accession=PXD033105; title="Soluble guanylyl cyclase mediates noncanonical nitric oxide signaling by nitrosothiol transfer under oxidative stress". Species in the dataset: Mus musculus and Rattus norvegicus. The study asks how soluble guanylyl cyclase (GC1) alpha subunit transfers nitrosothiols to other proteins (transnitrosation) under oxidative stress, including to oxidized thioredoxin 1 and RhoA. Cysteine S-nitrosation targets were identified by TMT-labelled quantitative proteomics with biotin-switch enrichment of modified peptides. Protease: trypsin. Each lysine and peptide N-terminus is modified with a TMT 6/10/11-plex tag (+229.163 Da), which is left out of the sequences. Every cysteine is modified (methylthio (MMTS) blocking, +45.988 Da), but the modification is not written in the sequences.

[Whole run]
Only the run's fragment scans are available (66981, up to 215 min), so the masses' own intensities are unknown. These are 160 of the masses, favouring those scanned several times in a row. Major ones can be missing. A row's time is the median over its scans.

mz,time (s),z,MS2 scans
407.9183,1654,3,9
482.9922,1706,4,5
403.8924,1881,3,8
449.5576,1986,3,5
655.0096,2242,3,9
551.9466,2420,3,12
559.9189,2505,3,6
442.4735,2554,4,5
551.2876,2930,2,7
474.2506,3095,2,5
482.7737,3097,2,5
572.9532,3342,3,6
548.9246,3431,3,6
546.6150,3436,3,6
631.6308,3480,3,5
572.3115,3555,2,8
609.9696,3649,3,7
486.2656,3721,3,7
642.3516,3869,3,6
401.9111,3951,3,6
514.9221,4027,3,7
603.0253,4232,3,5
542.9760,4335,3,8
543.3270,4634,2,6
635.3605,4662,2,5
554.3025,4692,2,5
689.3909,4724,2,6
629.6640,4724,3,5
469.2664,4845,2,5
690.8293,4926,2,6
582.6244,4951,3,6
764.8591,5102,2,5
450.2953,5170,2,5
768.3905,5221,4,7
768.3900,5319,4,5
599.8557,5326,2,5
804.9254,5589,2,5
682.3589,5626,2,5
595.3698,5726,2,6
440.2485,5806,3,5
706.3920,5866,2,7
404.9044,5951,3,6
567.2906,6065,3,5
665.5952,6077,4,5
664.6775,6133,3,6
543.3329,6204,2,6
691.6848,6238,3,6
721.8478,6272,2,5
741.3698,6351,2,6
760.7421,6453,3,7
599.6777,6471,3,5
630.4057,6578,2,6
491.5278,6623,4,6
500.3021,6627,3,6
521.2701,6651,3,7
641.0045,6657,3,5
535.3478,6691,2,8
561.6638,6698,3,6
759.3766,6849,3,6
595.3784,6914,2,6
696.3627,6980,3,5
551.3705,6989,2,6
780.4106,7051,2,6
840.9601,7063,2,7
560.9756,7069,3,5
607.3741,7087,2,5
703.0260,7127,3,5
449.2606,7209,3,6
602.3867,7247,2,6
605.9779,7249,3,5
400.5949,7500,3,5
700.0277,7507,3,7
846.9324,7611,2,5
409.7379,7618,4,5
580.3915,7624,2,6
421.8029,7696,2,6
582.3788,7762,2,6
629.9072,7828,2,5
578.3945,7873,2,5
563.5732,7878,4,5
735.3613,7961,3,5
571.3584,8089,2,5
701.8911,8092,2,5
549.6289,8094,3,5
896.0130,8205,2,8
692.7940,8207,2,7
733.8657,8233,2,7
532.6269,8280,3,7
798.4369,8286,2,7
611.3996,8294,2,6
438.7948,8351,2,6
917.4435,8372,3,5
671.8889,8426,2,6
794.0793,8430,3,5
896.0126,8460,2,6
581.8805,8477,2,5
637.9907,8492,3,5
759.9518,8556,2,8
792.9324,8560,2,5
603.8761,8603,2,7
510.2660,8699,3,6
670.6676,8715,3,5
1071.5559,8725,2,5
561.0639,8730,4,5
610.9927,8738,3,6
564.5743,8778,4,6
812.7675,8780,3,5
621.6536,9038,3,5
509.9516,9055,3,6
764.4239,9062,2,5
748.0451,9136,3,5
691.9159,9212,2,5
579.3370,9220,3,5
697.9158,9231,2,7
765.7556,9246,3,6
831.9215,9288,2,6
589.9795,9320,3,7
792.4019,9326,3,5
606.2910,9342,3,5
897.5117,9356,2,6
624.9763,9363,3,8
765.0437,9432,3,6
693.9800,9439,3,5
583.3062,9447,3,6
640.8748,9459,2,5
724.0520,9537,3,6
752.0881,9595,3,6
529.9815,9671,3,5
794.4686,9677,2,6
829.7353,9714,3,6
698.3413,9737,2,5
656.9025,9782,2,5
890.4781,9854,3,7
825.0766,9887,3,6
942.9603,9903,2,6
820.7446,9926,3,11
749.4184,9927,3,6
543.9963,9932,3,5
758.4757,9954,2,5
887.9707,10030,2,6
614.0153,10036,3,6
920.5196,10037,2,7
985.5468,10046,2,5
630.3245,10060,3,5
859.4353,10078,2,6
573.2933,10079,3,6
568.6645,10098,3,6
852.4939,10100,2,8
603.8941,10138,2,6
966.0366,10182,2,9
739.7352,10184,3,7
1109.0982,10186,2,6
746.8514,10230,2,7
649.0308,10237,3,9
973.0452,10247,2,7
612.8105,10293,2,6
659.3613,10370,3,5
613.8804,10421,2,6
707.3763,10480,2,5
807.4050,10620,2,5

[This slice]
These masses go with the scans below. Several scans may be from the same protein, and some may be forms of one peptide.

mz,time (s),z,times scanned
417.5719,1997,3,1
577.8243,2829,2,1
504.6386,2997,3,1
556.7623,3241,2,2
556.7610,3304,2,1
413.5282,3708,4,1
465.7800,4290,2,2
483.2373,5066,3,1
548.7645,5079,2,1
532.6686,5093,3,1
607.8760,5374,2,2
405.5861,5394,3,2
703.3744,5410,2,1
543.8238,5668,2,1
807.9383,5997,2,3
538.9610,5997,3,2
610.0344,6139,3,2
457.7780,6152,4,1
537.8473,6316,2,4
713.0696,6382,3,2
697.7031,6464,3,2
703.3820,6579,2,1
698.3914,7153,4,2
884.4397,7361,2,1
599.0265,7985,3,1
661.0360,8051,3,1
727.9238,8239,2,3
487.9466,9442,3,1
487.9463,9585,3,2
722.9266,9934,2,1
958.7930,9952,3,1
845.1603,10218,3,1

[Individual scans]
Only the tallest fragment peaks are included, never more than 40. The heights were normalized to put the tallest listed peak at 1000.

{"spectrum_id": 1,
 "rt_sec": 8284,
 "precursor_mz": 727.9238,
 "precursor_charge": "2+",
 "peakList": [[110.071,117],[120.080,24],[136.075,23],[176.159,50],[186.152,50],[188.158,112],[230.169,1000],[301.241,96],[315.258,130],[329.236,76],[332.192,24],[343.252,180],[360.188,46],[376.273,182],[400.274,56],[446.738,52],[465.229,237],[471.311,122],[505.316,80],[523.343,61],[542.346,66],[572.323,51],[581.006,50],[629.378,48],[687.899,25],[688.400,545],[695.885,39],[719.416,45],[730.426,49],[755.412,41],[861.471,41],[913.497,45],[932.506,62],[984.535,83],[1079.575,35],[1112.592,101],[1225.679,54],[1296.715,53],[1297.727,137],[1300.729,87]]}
Hits:
* IQASTMAFK	99%
From: Transgelin-2 (Tagln2, Q5XFX0, Rattus norvegicus)
What each peak is: 230.169 [tag ion], 376.273 [y1], 343.252 [b1], 315.258 [a1], 471.311 [b2], 1112.592 [y8], 984.535 [y7], 542.346 [b3], 932.506 [b7], 523.343 [y2], 730.426 [b5], 629.378 [b4], 719.416 [parent-NH3 2+], 913.497 [y6], 861.471 [b6], 1079.575 [b8], 120.080 [immonium F]

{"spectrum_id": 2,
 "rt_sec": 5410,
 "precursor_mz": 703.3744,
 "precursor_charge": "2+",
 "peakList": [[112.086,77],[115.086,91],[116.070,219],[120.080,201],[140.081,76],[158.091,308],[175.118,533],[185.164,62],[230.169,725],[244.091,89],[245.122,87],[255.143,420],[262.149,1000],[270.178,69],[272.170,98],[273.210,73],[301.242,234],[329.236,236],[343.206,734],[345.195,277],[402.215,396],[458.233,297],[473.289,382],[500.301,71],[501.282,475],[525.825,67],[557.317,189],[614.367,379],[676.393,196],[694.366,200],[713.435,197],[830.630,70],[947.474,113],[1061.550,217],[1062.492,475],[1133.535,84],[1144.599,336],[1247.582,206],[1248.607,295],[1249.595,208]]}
Hits:
* DGVLVSTQDSR	99%
From: Roundabout homolog 1 (Robo1, O55005, Rattus norvegicus)
What each peak is: 262.149 [y2], 230.169 [tag ion], 175.118 [y1], 501.282 [b3], 402.215 [b2], 473.289 [a3], 614.367 [b4], 1144.599 [b9], 158.091 [y1-NH3], 345.195 [b1], 1061.550 [y10], 694.366 [parent-H2O 2+], 713.435 [b5], 244.091 [int. QD], 245.122 [y2-NH3], 112.086 [immonium R-NH3], 270.178 [int. GVL]

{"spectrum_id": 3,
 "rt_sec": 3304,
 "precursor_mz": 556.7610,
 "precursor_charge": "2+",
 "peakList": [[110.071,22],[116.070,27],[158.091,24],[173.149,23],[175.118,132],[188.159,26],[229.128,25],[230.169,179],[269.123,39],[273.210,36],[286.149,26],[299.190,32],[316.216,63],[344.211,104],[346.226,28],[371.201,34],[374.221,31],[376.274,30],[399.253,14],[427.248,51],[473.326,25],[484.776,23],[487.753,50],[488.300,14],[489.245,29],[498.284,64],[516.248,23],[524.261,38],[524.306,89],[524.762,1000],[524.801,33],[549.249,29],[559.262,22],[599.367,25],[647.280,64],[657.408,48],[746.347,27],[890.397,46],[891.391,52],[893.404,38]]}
Hits:
* NM[+15.9949]ACVQR	90%
From: Transgelin-2 (Tagln2, Q5XFX0, Rattus norvegicus)
What each peak is: 524.762 [parent-CH4SO 2+], 230.169 [tag ion], 175.118 [y1], 344.211 [b1], 647.280 [b4-CH4SO], 498.284 [b3-CH4SO], 316.216 [a1], 427.248 [b2-CH4SO], 746.347 [b5-CH4SO], 286.149 [y2-NH3], 158.091 [y1-NH3]

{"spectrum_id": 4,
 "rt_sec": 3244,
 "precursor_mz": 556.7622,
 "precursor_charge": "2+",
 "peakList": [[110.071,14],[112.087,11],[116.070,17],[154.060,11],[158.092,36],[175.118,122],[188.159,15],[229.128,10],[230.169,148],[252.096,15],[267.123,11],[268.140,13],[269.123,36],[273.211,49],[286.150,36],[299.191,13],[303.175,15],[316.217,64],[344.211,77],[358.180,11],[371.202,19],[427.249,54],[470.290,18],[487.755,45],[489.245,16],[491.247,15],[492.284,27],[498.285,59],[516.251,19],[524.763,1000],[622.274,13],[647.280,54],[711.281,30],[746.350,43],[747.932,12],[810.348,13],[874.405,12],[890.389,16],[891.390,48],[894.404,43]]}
Hits:
* NM[+15.9949]ACVQR	99%
From: Transgelin-2 (Tagln2, Q5XFX0, Rattus norvegicus)
What each peak is: 524.763 [parent-CH4SO 2+], 230.169 [tag ion], 175.118 [y1], 344.211 [b1], 316.217 [a1], 498.285 [b3-CH4SO], 427.249 [b2-CH4SO], 647.280 [b4-CH4SO], 746.350 [b5-CH4SO], 286.150 [y2-NH3], 158.092 [y1-NH3], 711.281 [b4], 491.247 [b2], 303.175 [y2], 810.348 [b5], 622.274 [y5], 874.405 [b6-CH4SO], 112.087 [immonium R-NH3]

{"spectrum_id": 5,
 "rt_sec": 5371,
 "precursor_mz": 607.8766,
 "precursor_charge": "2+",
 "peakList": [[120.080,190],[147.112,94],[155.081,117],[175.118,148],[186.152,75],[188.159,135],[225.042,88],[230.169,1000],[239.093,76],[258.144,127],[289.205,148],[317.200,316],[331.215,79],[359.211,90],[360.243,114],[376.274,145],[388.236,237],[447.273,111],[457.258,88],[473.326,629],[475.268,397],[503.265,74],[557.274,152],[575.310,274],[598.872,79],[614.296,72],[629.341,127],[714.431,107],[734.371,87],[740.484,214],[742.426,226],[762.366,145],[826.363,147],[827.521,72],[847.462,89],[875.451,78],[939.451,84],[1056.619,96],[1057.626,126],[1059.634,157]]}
Hits:
* SASPGLPK	99%
From: Protein SET (Set, Q63945, Rattus norvegicus) (or a close relative)
What each peak is: 230.169 [tag ion], 473.326 [y2], 475.268 [b3], 317.200 [b1], 388.236 [b2], 742.426 [b6], 740.484 [y5], 289.205 [a1], 376.274 [y1], 629.341 [b5], 155.081 [int. PG], 360.243 [a2], 447.273 [a3], 714.431 [a6], 457.258 [b3-H2O], 598.872 [parent-H2O 2+], 827.521 [y6]

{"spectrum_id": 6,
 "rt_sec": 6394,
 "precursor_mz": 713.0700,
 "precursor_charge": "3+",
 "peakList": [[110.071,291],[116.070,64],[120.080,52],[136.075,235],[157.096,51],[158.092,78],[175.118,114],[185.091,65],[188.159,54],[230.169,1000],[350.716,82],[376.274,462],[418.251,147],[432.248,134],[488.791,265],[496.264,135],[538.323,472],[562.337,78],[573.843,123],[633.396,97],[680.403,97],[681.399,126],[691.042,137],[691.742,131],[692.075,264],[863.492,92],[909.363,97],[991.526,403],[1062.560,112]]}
Hits:
* RSGVAYIVAPSGSTADK	90%
From: Bifunctional purine biosynthesis protein ATIC (Atic, O35567, Rattus norvegicus)
What each peak is: 230.169 [tag ion], 538.323 [b8 2+], 376.274 [y1], 991.526 [y8], 488.791 [b7 2+], 136.075 [immonium Y], 496.264 [y8 2+], 432.248 [b6 2+], 573.843 [b9 2+], 1062.560 [y9], 863.492 [b6], 350.716 [b5 2+], 562.337 [y3], 185.091 [int. PS], 157.096 [int. GV]

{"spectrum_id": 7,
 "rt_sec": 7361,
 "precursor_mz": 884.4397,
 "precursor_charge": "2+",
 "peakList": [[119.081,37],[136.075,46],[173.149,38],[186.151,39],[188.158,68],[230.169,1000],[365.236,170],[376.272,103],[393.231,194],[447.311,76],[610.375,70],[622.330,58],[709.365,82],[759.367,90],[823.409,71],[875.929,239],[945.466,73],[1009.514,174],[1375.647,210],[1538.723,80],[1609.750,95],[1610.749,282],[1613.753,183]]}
Hits:
* YTQSNSVCYAK	99%
From: Bifunctional purine biosynthesis protein ATIC (Atic, O35567, Rattus norvegicus)
What each peak is: 230.169 [tag ion], 875.929 [parent-NH3 2+], 1375.647 [y10], 393.231 [b1], 1009.514 [b7], 365.236 [a1], 376.272 [y1], 759.367 [y4], 709.365 [b4], 447.311 [y2], 945.466 [y6], 823.409 [b5], 610.375 [y3], 622.330 [b3], 136.075 [immonium Y]

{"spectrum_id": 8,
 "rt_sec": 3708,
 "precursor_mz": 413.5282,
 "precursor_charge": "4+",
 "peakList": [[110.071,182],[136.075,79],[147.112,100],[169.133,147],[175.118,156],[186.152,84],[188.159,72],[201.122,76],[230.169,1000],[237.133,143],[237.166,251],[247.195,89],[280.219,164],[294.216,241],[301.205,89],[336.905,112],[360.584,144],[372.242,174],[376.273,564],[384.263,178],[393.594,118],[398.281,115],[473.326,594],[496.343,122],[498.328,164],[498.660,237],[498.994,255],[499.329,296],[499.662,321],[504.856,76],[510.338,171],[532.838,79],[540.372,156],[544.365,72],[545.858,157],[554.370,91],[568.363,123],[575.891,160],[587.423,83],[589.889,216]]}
Hits:
* KPRPVAAPK	99%
From: Protein SET (Set, Q63945, Rattus norvegicus)
What each peak is: 230.169 [tag ion], 473.326 [y2], 376.273 [y1], 237.166 [y2 2+], 294.216 [b1 2+], 589.889 [b7 2+], 510.338 [b5-NH3 2+], 545.858 [b6-NH3 2+], 393.594 [b7 3+], 554.370 [b6 2+], 587.423 [b1], 532.838 [y8 2+], 544.365 [y3]

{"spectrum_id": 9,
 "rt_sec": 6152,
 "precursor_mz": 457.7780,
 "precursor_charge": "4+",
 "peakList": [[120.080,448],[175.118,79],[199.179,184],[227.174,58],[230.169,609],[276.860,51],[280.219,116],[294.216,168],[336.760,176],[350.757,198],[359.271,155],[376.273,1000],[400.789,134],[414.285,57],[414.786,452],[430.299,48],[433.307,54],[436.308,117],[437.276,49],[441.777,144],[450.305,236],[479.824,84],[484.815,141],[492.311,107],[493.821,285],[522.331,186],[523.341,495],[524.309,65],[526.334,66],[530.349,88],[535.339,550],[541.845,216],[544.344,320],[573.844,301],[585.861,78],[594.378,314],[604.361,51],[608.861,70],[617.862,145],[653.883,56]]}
Hits:
* KIQASTM[+15.9949]AFK	99%
From: Transgelin-2 (Tagln2, Q5XFX0, Rattus norvegicus)
What each peak is: 376.273 [y1], 230.169 [tag ion], 535.339 [b6-H2O 2+], 523.341 [y2], 414.786 [b3 2+], 120.080 [immonium F], 544.344 [b6 2+], 594.378 [y3], 493.821 [b5 2+], 450.305 [b4 2+], 350.757 [b2 2+], 294.216 [b1 2+], 617.862 [b7 2+], 441.777 [parent-CH4SO 4+], 484.815 [b5-H2O 2+], 608.861 [b7-H2O 2+]

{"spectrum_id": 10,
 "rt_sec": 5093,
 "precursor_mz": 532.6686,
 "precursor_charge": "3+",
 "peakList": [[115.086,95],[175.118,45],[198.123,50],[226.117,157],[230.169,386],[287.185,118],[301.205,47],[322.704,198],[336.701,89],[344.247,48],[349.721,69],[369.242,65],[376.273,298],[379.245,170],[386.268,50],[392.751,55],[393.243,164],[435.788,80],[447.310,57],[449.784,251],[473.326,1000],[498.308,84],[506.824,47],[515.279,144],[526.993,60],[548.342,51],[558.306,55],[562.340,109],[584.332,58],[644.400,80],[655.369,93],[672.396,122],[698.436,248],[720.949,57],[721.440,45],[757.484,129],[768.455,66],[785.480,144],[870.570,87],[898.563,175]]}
Hits:
* RQSAILPQPK	99%
From: Protein SET (Set, Q63945, Rattus norvegicus)
What each peak is: 473.326 [y2], 230.169 [tag ion], 376.273 [y1], 449.784 [b6 2+], 698.436 [y4], 898.563 [b6], 393.243 [b5 2+], 226.117 [int. PQ], 785.480 [b5], 757.484 [a5], 672.396 [b4], 562.340 [b8 2+], 655.369 [b4-NH3], 336.701 [b4 2+], 870.570 [a6], 498.308 [b7 2+], 644.400 [a4], 349.721 [y4 2+], 768.455 [b5-NH3], 526.993 [parent-NH3 3+], 584.332 [b3-NH3], 198.123 [int. PQ-CO], 386.268 [b1]

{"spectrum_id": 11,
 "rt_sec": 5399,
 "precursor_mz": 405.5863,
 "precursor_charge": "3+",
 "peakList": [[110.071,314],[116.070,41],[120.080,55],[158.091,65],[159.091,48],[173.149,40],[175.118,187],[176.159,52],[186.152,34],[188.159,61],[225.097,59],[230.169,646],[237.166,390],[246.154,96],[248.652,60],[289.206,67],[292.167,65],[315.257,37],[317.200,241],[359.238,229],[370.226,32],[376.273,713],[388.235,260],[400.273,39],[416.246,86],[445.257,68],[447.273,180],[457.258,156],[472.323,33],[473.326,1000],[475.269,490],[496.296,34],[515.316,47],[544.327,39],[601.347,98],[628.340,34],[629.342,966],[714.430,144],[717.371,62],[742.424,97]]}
The same neutral mass as scan 5, at another charge and at about the same time. Recurring here: that scan's b1, b2, b3, b5, b6, y1 and y2.
Hits:
* SASPGLPK	99%
From: Protein SET (Set, Q63945, Rattus norvegicus) (or a close relative)
What each peak is: 473.326 [y2], 629.342 [b5], 376.273 [y1], 230.169 [tag ion], 475.269 [b3], 237.166 [y2 2+], 388.235 [b2], 317.200 [b1], 447.273 [a3], 457.258 [b3-H2O], 714.430 [a6], 601.347 [a5], 742.424 [b6], 289.206 [a1], 370.226 [b2-H2O]

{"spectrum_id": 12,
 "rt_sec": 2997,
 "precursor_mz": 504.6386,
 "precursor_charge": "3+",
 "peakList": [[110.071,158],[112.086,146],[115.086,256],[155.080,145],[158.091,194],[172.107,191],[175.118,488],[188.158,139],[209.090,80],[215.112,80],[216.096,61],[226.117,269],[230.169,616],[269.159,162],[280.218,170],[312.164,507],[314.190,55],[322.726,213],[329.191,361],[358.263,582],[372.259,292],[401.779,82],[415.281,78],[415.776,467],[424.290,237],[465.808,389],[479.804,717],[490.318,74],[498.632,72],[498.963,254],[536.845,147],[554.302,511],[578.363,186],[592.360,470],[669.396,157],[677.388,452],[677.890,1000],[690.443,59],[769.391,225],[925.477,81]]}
Hits:
* KGVSQPQPGR	99%
From: Transgelin-2 (Tagln2, Q5XFX0, Rattus norvegicus)
What each peak is: 479.804 [b5 2+], 230.169 [tag ion], 554.302 [y5], 312.164 [y3-NH3], 175.118 [y1], 592.360 [b7 2+], 415.776 [b4 2+], 329.191 [y3], 372.259 [b3 2+], 226.117 [int. QP], 498.963 [parent-NH3 3+], 769.391 [y7], 322.726 [b2 2+], 158.091 [y1-NH3], 669.396 [b9 2+], 112.086 [immonium R-NH3], 155.080 [int. PG], 925.477 [y9], 215.112 [y2-NH3], 498.632 [parent-H2O 3+], 216.096 [int. SQ]

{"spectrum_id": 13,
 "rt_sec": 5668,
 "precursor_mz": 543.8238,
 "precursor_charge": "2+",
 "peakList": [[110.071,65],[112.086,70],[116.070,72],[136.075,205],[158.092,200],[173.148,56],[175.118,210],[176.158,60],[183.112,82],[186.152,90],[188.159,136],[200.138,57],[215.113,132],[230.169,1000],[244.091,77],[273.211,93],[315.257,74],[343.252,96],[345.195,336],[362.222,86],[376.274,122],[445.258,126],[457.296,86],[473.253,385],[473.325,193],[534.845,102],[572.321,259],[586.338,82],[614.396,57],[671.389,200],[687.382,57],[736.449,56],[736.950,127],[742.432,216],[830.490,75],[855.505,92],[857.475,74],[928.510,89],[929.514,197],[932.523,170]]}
Hits:
* DQVVALGR	99%
From: Roundabout homolog 1 (Robo1, O55005, Rattus norvegicus)
What each peak is: 230.169 [tag ion], 473.253 [b2], 345.195 [b1], 572.321 [b3], 742.432 [b5], 175.118 [y1], 158.092 [y1-NH3], 671.389 [b4], 215.113 [y2-NH3], 445.258 [a2], 855.505 [b6], 112.086 [immonium R-NH3], 614.396 [y6]

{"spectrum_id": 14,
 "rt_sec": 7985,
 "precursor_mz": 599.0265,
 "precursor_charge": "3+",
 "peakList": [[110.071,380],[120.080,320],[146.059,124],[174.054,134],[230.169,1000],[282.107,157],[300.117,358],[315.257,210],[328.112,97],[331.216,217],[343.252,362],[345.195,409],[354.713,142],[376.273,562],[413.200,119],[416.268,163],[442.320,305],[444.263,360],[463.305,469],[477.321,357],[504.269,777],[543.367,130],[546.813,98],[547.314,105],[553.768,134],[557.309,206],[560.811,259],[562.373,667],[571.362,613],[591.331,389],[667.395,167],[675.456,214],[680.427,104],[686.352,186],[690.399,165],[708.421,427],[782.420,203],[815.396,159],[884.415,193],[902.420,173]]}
Hits:
* IVEHPSDLIVSK	99%
From: Roundabout homolog 1 (Robo1, O55005, Rattus norvegicus)
What each peak is: 230.169 [tag ion], 504.269 [b7 2+], 562.373 [y3], 571.362 [b3], 376.273 [y1], 463.305 [y2], 708.421 [b4], 110.071 [immonium H], 343.252 [b1], 300.117 [int. PSD], 442.320 [b2], 560.811 [b8 2+], 675.456 [y4], 315.257 [a1], 282.107 [int. PSD-H2O], 354.713 [b4 2+], 543.367 [a3], 413.200 [int. PSDL], 680.427 [a4]

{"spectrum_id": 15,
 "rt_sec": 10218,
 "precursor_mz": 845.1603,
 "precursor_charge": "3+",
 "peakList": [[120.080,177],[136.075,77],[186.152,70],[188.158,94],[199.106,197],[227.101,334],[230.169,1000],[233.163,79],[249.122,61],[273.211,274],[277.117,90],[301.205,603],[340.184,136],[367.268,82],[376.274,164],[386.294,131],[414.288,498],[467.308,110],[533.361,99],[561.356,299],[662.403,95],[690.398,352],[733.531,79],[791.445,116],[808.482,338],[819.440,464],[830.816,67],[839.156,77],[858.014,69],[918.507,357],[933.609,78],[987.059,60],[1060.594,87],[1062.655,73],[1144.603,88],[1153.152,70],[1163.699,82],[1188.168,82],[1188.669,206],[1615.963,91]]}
Hits:
* ALFEEVPELLTEAEKK	99%
From: Bifunctional purine biosynthesis protein ATIC (Atic, O35567, Rattus norvegicus)
What each peak is: 230.169 [tag ion], 301.205 [b1], 414.288 [b2], 819.440 [b5], 918.507 [b6], 690.398 [b4], 808.482 [y10 2+], 227.101 [int. PE], 561.356 [b3], 273.211 [a1], 199.106 [int. PE-CO], 120.080 [immonium F], 376.274 [y1], 340.184 [int. PEL], 386.294 [a2], 791.445 [a5], 467.308 [y4 2+], 533.361 [a3], 662.403 [a4], 1615.963 [y10], 277.117 [int. FE], 1144.603 [b8], 1060.594 [y14 2+], 367.268 [y2 2+], 1163.699 [y6], 733.531 [y2], 933.609 [y4], 839.156 [parent-H2O 3+], 1062.655 [y5], 858.014 [y11 2+], 249.122 [int. FE-CO], 987.059 [y13 2+]

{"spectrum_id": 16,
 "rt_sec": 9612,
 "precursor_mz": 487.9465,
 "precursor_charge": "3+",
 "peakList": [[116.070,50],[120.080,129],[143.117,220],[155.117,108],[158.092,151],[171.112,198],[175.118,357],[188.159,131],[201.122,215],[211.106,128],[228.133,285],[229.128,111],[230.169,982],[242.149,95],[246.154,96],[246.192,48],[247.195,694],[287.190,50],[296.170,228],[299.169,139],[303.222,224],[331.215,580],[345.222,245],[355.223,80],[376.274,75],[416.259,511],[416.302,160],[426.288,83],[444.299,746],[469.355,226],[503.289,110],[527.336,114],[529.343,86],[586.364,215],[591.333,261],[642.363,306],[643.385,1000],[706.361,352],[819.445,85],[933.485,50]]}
Hits:
* TLM[+15.9949]N[+0.9840]LGGLAVAR	99%
From: Transgelin-2 (Tagln2, Q5XFX0, Rattus norvegicus)
What each peak is: 643.385 [y7], 230.169 [tag ion], 444.299 [b2], 331.215 [b1], 416.259 [y4], 175.118 [y1], 706.361 [b4], 642.363 [b4-CH4SO], 228.133 [int. LGG], 591.333 [b3], 345.222 [y3], 303.222 [a1], 143.117 [int. LG-CO], 586.364 [y6], 171.112 [int. LG], 416.302 [a2], 158.092 [y1-NH3], 299.169 [int. GGLA], 527.336 [b3-CH4SO], 229.128 [y2-NH3], 246.154 [y2], 242.149 [int. GLA], 529.343 [y5], 819.445 [b5], 426.288 [b2-H2O], 933.485 [b7]

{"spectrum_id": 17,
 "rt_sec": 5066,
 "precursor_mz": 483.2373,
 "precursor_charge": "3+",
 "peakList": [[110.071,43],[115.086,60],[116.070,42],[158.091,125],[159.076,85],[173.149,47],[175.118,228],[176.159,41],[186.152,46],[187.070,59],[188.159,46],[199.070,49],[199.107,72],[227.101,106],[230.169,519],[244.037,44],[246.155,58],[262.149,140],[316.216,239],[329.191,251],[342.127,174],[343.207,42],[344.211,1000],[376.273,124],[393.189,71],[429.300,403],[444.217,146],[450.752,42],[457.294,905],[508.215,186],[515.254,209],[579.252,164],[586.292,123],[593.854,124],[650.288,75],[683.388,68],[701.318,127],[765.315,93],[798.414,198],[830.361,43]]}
Hits:
* NIPEDAADM[+15.9949]AR	99%
From: Bifunctional purine biosynthesis protein ATIC (Atic, O35567, Rattus norvegicus)
What each peak is: 344.211 [b1], 457.294 [b2], 230.169 [tag ion], 429.300 [a2], 329.191 [y3-CH4SO], 316.216 [a1], 175.118 [y1], 515.254 [y5-CH4SO], 798.414 [b5], 508.215 [y4], 342.127 [int. PED], 579.252 [y5], 444.217 [y4-CH4SO], 701.318 [y7-CH4SO], 158.091 [y1-NH3], 586.292 [y6-CH4SO], 227.101 [int. PE], 765.315 [y7], 159.076 [int. DA-CO], 650.288 [y6], 199.107 [int. PE-CO], 393.189 [y3], 683.388 [b4], 187.070 [int. DA], 246.155 [y2], 830.361 [y8-CH4SO]

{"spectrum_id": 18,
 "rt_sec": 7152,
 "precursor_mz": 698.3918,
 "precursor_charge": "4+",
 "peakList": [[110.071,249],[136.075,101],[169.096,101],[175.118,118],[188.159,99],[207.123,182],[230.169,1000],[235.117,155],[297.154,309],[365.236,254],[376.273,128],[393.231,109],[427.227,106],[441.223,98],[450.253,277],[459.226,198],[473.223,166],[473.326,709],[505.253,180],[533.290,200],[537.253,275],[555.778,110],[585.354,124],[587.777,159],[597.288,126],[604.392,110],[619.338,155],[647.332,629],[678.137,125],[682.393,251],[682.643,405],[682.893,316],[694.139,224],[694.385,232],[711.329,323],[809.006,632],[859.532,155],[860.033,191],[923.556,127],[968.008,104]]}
Hits:
* YGM[+15.9949]NPHQTPAQLYTLKPK	99%
From: Bifunctional purine biosynthesis protein ATIC (Atic, O35567, Rattus norvegicus)
What each peak is: 230.169 [tag ion], 473.326 [y2], 809.006 [y10 2+], 647.332 [b4-CH4SO], 682.643 [parent-CH4SO 4+ isotope], 711.329 [b4], 682.893 [parent-CH4SO 4+ 2nd isotope], 297.154 [int. PAQ], 450.253 [b2], 537.253 [b7 2+], 365.236 [a1], 682.393 [parent-CH4SO 4+], 110.071 [immonium H], 694.385 [parent-NH3 4+ isotope], 694.139 [parent-NH3 4+], 533.290 [b3-CH4SO], 860.033 [y11 2+ isotope], 207.123 [int. PH-CO], 473.223 [b6 2+], 587.777 [b8 2+], 859.532 [y11 2+], 235.117 [int. PH], 376.273 [y1], 923.556 [y12 2+], 597.288 [b3], 604.392 [y6 2+], 393.231 [b1], 136.075 [immonium Y], 169.096 [int. PA]

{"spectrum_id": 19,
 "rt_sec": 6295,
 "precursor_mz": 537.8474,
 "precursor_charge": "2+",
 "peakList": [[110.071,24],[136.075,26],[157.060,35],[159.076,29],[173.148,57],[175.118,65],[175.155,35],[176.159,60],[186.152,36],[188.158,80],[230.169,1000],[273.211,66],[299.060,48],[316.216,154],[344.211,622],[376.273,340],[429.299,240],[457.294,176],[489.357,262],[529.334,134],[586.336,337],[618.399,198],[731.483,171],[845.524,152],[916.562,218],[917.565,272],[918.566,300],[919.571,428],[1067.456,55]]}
Hits: no confident match

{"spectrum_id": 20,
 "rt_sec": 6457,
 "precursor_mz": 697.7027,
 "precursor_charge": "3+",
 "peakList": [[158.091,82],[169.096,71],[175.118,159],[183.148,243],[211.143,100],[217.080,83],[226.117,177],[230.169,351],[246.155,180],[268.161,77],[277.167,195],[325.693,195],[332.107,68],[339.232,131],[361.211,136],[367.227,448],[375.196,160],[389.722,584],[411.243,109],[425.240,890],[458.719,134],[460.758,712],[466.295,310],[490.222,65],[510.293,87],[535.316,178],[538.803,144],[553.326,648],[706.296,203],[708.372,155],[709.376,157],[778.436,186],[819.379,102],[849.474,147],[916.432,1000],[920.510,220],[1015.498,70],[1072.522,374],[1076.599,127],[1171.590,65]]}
Hits:
* HVSPAGAAVGVPLSEDEAR	99%
From: Bifunctional purine biosynthesis protein ATIC (Atic, O35567, Rattus norvegicus)
What each peak is: 916.432 [y8], 425.240 [b7 2+], 460.758 [b8 2+], 553.326 [b3], 389.722 [b6 2+], 367.227 [b1], 1072.522 [y10], 230.169 [tag ion], 466.295 [b2], 183.148 [int. PL-CO], 920.510 [b8], 706.296 [y6], 277.167 [b3 2+], 325.693 [b4 2+], 778.436 [b6], 246.155 [y2], 535.316 [b3-H2O], 226.117 [int. PAG], 375.196 [y3], 175.118 [y1], 849.474 [b7], 538.803 [b10 2+], 361.211 [b5 2+], 458.719 [y8 2+], 339.232 [a1], 1076.599 [b10], 819.379 [y7], 211.143 [int. PL], 510.293 [b9 2+], 217.080 [int. SE], 158.091 [y1-NH3], 268.161 [b3-H2O 2+], 169.096 [int. PA], 1015.498 [y9], 332.107 [int. SED], 1171.590 [y11], 490.222 [y4]

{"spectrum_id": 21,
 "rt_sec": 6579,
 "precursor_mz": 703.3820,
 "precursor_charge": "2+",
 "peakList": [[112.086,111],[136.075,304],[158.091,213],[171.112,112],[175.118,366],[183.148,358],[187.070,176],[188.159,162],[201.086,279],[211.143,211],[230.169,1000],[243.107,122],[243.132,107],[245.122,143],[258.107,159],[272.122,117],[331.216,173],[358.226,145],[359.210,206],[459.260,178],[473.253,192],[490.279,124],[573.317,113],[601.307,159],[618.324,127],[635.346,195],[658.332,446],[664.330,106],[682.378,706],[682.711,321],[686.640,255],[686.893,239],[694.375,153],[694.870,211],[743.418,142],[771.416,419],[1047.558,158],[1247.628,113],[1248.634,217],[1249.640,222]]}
Hits:
* ENQGLPLYSR	99%
From: Calcium homeostasis modulator protein 2 (Calhm2, Q5RJQ8, Rattus norvegicus)
What each peak is: 230.169 [tag ion], 658.332 [b4], 771.416 [b5], 175.118 [y1], 136.075 [immonium Y], 158.091 [y1-NH3], 694.870 [parent-NH3 2+], 359.210 [b1], 635.346 [y5], 473.253 [b2], 331.216 [a1], 601.307 [b3], 1047.558 [y9], 694.375 [parent-H2O 2+], 245.122 [y2-NH3], 743.418 [a5], 618.324 [y5-NH3], 573.317 [a3], 112.086 [immonium R-NH3]

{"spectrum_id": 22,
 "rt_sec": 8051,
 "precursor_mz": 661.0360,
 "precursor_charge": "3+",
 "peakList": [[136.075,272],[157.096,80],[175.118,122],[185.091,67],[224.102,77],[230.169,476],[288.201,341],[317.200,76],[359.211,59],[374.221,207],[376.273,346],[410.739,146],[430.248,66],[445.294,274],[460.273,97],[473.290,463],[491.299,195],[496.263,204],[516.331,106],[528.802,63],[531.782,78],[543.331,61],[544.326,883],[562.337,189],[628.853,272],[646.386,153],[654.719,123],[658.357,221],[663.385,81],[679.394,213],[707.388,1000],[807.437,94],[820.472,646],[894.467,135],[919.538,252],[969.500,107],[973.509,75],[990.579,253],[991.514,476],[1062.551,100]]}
Against scan 6, this peptide measures about 156.10 Da lighter. Shared peaks include that scan's y1, y3, y8, y8 2+ and y9. Shifted by that mass: that scan's b6 to 707.388 (b5 here).
Hits:
* SGVAYIVAPSGSTADK	99%
From: Bifunctional purine biosynthesis protein ATIC (Atic, O35567, Rattus norvegicus)
What each peak is: 707.388 [b5], 544.326 [b4], 820.472 [b6], 230.169 [tag ion], 991.514 [y8], 473.290 [b3], 376.273 [y1], 445.294 [a3], 628.853 [y11-H2O 2+], 136.075 [immonium Y], 990.579 [b8], 919.538 [b7], 679.394 [a5], 374.221 [b2], 496.263 [y8 2+], 491.299 [y2], 562.337 [y3], 894.467 [y7], 516.331 [a4], 1062.551 [y9], 807.437 [y6], 663.385 [y4], 157.096 [int. GV], 531.782 [y9 2+], 317.200 [b1], 973.509 [y8-H2O], 185.091 [int. PS]

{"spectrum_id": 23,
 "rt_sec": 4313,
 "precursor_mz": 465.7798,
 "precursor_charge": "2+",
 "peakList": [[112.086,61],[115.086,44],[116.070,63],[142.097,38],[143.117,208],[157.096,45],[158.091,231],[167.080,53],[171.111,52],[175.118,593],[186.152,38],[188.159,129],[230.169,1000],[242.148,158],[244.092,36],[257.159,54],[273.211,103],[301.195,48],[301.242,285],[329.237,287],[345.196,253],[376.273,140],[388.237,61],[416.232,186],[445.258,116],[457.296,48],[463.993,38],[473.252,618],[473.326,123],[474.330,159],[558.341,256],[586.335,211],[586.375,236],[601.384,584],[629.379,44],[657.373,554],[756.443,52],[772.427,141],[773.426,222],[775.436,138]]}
Hits:
* DAGLAVR	85%
From: Bifunctional purine biosynthesis protein ATIC (Atic, O35567, Rattus norvegicus)
What each peak is: 230.169 [tag ion], 473.252 [b3], 175.118 [y1], 657.373 [b5], 558.341 [a4], 345.196 [b1], 158.091 [y1-NH3], 586.335 [b4], 143.117 [int. GL-CO], 416.232 [b2], 242.148 [int. AGL], 445.258 [a3], 388.237 [a2], 112.086 [immonium R-NH3], 257.159 [y2-NH3], 171.111 [int. GL], 756.443 [b6], 629.379 [a5]

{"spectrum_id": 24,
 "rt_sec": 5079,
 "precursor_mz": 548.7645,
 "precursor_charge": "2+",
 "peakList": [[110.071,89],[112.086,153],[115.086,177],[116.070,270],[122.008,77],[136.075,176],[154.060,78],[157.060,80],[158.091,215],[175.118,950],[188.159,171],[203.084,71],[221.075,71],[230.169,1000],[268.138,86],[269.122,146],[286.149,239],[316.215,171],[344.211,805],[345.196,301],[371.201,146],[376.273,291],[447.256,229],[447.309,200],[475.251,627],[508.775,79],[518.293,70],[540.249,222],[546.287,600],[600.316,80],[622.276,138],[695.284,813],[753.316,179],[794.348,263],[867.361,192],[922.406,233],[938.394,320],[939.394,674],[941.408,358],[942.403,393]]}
Compared with scan 4, this peptide measures about 16.00 Da lighter. Recurring here: that scan's b1, y1 and y5. Shifted by that mass: scan 4's b2 to 475.251, b4 to 695.284, b5 to 794.348.
Hits:
* NMACVQR	99%
From: Transgelin-2 (Tagln2, Q5XFX0, Rattus norvegicus)
What each peak is: 230.169 [tag ion], 175.118 [y1], 695.284 [b4], 344.211 [b1], 475.251 [b2], 546.287 [b3], 794.348 [b5], 286.149 [y2-NH3], 922.406 [b6], 447.256 [a2], 540.249 [parent-NH3 2+], 158.091 [y1-NH3], 753.316 [y6], 316.215 [a1], 112.086 [immonium R-NH3], 622.276 [y5], 203.084 [int. MA], 518.293 [a3]

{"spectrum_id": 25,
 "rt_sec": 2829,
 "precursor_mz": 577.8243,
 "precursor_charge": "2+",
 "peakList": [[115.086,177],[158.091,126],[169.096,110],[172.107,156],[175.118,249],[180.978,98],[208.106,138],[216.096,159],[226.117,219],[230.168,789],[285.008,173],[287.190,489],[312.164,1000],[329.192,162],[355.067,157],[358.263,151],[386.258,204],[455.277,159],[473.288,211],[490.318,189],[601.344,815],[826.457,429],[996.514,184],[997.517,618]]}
Hits:
* GVSQPQPGR	99%
From: Transgelin-2 (Tagln2, Q5XFX0, Rattus norvegicus)
What each peak is: 312.164 [y3-NH3], 601.344 [b4], 230.168 [tag ion], 287.190 [b1], 826.457 [b6], 175.118 [y1], 226.117 [int. QP], 473.288 [b3], 386.258 [b2], 329.192 [y3], 216.096 [int. SQ], 455.277 [b3-H2O], 358.263 [a2], 158.091 [y1-NH3]

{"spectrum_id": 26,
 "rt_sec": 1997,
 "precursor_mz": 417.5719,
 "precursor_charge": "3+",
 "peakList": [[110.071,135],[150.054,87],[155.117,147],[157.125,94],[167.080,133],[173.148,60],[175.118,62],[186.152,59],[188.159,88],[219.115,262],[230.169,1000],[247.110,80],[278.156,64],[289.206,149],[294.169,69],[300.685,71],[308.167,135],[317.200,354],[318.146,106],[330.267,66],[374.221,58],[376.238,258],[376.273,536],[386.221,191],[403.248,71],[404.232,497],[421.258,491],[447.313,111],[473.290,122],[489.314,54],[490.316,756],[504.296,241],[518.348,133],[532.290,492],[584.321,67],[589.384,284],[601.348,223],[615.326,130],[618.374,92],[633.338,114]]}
Hits:
* SSQTQNK	99%
From: Protein SET (Set, Q63945, Rattus norvegicus)
What each peak is: 230.169 [tag ion], 490.316 [y2], 376.273 [y1], 404.232 [b2], 532.290 [b3], 317.200 [b1], 376.238 [a2], 504.296 [a3], 601.348 [y3-NH3], 386.221 [b2-H2O], 289.206 [a1], 615.326 [b4-H2O], 473.290 [y2-NH3], 633.338 [b4], 618.374 [y3]

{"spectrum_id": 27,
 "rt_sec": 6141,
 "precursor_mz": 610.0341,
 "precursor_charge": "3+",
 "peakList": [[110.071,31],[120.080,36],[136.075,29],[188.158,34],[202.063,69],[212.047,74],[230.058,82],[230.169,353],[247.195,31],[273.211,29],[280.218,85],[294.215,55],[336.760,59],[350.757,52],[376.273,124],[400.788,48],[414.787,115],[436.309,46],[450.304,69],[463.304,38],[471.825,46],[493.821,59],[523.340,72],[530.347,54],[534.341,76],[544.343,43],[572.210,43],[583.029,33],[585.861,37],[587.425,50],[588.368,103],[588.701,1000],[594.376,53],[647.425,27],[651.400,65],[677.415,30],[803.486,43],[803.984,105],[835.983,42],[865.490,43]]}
The same neutral mass as scan 9, in a different charge state and at about the same time. Recurring here: scan 9's b2 2+, b3 2+, b4 2+, b5 2+, b6 2+, y1, y2 and y3.
Hits:
* KIQASTM[+15.9949]AFK	99%
From: Transgelin-2 (Tagln2, Q5XFX0, Rattus norvegicus)
What each peak is: 588.701 [parent-CH4SO 3+], 230.169 [tag ion], 376.273 [y1], 414.787 [b3 2+], 523.340 [y2], 450.304 [b4 2+], 493.821 [b5 2+], 294.215 [b1 2+], 594.376 [y3], 350.757 [b2 2+], 587.425 [b1], 865.490 [y6-CH4SO], 544.343 [b6 2+], 120.080 [immonium F], 677.415 [y4-CH4SO]

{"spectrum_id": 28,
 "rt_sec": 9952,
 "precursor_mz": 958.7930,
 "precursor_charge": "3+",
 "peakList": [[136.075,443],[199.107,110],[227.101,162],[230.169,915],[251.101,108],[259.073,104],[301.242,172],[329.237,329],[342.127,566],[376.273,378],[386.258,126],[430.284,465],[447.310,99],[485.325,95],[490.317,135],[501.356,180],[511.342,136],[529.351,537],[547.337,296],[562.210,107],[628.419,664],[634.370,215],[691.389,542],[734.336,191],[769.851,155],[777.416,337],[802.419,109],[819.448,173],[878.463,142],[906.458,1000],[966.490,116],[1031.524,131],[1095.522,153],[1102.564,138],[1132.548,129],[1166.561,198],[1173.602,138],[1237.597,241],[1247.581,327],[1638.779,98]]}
Hits:
* VTVVCEPEDYGAVAAEM[+15.9949]QGSGNK	99%
From: Bifunctional purine biosynthesis protein ATIC (Atic, O35567, Rattus norvegicus)
What each peak is: 906.458 [b6], 230.169 [tag ion], 628.419 [b4], 342.127 [int. PED], 691.389 [y5], 529.351 [b3], 430.284 [b2], 136.075 [immonium Y], 376.273 [y1], 777.416 [b5], 329.237 [b1], 1247.581 [b9], 547.337 [y3], 1237.597 [y10], 634.370 [y4], 1166.561 [y9], 501.356 [a3], 819.448 [y6], 301.242 [a1], 227.101 [int. EP], 1095.522 [y8], 878.463 [a6], 1102.564 [y9-CH4SO], 1173.602 [y10-CH4SO], 511.342 [b3-H2O], 490.317 [y2], 1031.524 [y8-CH4SO], 1132.548 [b8], 966.490 [y7], 199.107 [int. EP-CO], 802.419 [y6-NH3], 562.210 [int. PEDYG]

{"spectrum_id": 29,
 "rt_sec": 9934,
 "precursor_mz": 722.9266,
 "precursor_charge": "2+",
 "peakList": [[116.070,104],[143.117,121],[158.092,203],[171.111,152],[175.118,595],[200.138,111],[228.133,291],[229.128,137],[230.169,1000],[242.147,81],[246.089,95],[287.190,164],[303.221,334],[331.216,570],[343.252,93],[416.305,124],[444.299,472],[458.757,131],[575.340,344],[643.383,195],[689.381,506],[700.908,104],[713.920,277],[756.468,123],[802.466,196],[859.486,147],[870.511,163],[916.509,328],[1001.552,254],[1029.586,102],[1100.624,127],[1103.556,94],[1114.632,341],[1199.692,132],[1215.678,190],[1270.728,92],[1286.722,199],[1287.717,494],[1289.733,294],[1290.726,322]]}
Compared with scan 16, the neutral mass is about 16.98 Da lighter. Recurring here: scan 16's b1, b2, y1 and y7. Shifted by that mass: scan 16's b4 to 689.381, b5 to 802.466, b7 to 916.509.
Hits:
* TLMNLGGLAVAR	99%
From: Transgelin-2 (Tagln2, Q5XFX0, Rattus norvegicus)
What each peak is: 230.169 [tag ion], 175.118 [y1], 331.216 [b1], 689.381 [b4], 444.299 [b2], 575.340 [b3], 1114.632 [y11], 303.221 [a1], 916.509 [b7], 228.133 [int. NL], 713.920 [parent-H2O 2+], 1001.552 [y10], 158.092 [y1-NH3], 802.466 [b5], 643.383 [y7], 870.511 [y9], 171.111 [int. LG], 859.486 [b6], 229.128 [y2-NH3], 1199.692 [b10], 1100.624 [b9], 416.305 [a2], 756.468 [y8], 143.117 [int. LG-CO], 200.138 [int. NL-CO], 1029.586 [b8], 246.089 [int. MN], 1270.728 [b11], 242.147 [int. GLA]

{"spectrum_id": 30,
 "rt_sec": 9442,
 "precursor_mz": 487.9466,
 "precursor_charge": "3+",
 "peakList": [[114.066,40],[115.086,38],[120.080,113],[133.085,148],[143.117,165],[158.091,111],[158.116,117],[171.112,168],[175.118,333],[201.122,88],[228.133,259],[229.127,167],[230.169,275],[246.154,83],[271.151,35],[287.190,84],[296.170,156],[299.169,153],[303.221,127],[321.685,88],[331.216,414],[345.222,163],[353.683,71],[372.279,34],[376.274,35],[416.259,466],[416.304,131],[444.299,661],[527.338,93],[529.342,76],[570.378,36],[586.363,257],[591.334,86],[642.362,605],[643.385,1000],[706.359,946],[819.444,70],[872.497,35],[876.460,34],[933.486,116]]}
The same precursor as scan 16, but 3 min earlier. Shared peaks include scan 16's b7, y1, y2, y3, y4, y5, y6 and y7.
Hits:
* TLM[+15.9949]N[+0.9840]LGGLAVAR	99%
From: Transgelin-2 (Tagln2, Q5XFX0, Rattus norvegicus)
What each peak is: 643.385 [y7], 706.359 [b4], 444.299 [b2], 642.362 [b4-CH4SO], 416.259 [y4], 331.216 [b1], 175.118 [y1], 230.169 [tag ion], 228.133 [int. LGG], 586.363 [y6], 171.112 [int. LG], 229.127 [y2-NH3], 143.117 [int. LG-CO], 345.222 [y3], 299.169 [int. GGLA], 416.304 [a2], 303.221 [a1], 933.486 [b7], 158.091 [y1-NH3], 527.338 [b3-CH4SO], 591.334 [b3], 246.154 [y2], 529.342 [y5], 819.444 [b5], 876.460 [b6]

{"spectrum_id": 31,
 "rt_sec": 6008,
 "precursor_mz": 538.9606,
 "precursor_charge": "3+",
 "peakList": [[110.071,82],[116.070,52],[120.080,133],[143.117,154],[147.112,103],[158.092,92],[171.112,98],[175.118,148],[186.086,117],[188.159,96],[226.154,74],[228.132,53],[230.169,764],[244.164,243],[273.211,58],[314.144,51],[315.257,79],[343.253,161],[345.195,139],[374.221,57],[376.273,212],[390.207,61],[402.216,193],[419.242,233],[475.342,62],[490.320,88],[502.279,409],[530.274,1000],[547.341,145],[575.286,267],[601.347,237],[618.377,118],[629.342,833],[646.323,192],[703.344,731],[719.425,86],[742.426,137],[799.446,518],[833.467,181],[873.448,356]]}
Hits:
* DGQVIGIGAGQQSR	99%
From: Bifunctional purine biosynthesis protein ATIC (Atic, O35567, Rattus norvegicus)
What each peak is: 530.274 [b3], 629.342 [b4], 230.169 [tag ion], 703.344 [y7], 799.446 [b6], 502.279 [a3], 873.448 [y9], 575.286 [y5], 601.347 [a4], 402.216 [b2], 646.323 [y6], 143.117 [int. IG-CO], 175.118 [y1], 345.195 [b1], 742.426 [b5], 186.086 [int. GQ], 171.112 [int. IG], 158.092 [y1-NH3], 390.207 [y3], 374.221 [a2], 228.132 [int. QV], 314.144 [int. GQQ]

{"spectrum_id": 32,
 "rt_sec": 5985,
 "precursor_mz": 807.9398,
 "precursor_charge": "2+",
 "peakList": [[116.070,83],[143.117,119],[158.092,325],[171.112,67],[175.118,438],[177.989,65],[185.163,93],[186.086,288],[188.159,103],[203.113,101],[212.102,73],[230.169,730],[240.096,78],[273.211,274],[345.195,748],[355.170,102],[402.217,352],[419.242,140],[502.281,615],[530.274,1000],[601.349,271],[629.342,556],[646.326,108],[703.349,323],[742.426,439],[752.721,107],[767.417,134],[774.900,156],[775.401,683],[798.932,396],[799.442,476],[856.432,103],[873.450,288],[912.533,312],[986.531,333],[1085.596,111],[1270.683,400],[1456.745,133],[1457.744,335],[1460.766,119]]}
The same neutral mass as scan 31, at another charge and at about the same time. Shared peaks include that scan's b3, b4, b5, b6, y1, y6, y7 and y9.
Hits:
* DGQVIGIGAGQQSR	99%
From: Bifunctional purine biosynthesis protein ATIC (Atic, O35567, Rattus norvegicus)
What each peak is: 530.274 [b3], 345.195 [b1], 230.169 [tag ion], 502.281 [a3], 629.342 [b4], 799.442 [b6], 742.426 [b5], 175.118 [y1], 1270.683 [y13], 798.932 [parent-H2O 2+], 402.217 [b2], 986.531 [y10], 158.092 [y1-NH3], 703.349 [y7], 912.533 [b7], 873.450 [y9], 186.086 [int. GQ], 601.349 [a4], 143.117 [int. IG-CO], 1085.596 [y11], 646.326 [y6], 856.432 [y9-NH3], 171.112 [int. IG]

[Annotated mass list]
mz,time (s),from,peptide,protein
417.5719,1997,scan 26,SSQTQNK,Set
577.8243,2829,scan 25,GVSQPQPGR,Tagln2
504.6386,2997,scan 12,KGVSQPQPGR,Tagln2
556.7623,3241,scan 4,NM[+15.9949]ACVQR,Tagln2
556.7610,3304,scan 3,NM[+15.9949]ACVQR,Tagln2
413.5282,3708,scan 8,KPRPVAAPK,Set
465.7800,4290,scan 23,DAGLAVR,Atic
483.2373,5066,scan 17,NIPEDAADM[+15.9949]AR,Atic
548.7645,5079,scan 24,NMACVQR,Tagln2
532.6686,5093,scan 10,RQSAILPQPK,Set
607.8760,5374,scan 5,SASPGLPK,Set (or a close relative)
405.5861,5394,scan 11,SASPGLPK,Set (or a close relative)
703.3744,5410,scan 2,DGVLVSTQDSR,Robo1
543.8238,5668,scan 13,DQVVALGR,Robo1
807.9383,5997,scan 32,DGQVIGIGAGQQSR,Atic
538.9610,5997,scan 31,DGQVIGIGAGQQSR,Atic
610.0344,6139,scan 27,KIQASTM[+15.9949]AFK,Tagln2
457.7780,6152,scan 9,KIQASTM[+15.9949]AFK,Tagln2
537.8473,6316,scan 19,no label,-
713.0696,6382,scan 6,RSGVAYIVAPSGSTADK,Atic
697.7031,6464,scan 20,HVSPAGAAVGVPLSEDEAR,Atic
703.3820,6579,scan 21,ENQGLPLYSR,Calhm2
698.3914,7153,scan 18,YGM[+15.9949]NPHQTPAQLYTLKPK,Atic
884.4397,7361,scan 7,YTQSNSVCYAK,Atic
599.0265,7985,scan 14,IVEHPSDLIVSK,Robo1
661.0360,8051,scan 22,SGVAYIVAPSGSTADK,Atic
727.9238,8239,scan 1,IQASTMAFK,Tagln2
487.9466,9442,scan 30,TLM[+15.9949]N[+0.9840]LGGLAVAR,Tagln2
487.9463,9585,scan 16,TLM[+15.9949]N[+0.9840]LGGLAVAR,Tagln2
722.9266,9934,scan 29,TLMNLGGLAVAR,Tagln2
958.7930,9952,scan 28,VTVVCEPEDYGAVAAEM[+15.9949]QGSGNK,Atic
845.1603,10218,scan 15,ALFEEVPELLTEAEKK,Atic

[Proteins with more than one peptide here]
- Scans 1, 3, 4, 9, 12, 16, 24, 25, 27, 29 and 30: 6 peptides of Transgelin-2 (Tagln2, Q5XFX0, Rattus norvegicus). These scans cover residues 40-49, 79-88 and 121-139 of its 199 residues.
- Scans 2, 13 and 14: 3 peptides of Roundabout homolog 1 (Robo1, O55005, Rattus norvegicus). These scans cover residues 70-81, 359-366 and 491-501 of its 1651 residues.
- Scans 5, 8, 10, 11 and 26: 4 peptides of Protein SET (Set, Q63945, Rattus norvegicus). These scans cover residues 5-23, 28-35 and 182-188 of its 289 residues. 1 of the peptides could also come from a close relative.
- Scans 6, 7, 15, 17, 18, 20, 22, 23, 28, 31 and 32: 10 peptides of Bifunctional purine biosynthesis protein ATIC (Atic, O35567, Rattus norvegicus). These scans cover residues 43-49, 80-90, 142-164, 208-225, 267-285, 427-451, 510-525 and 553-569 of its 592 residues.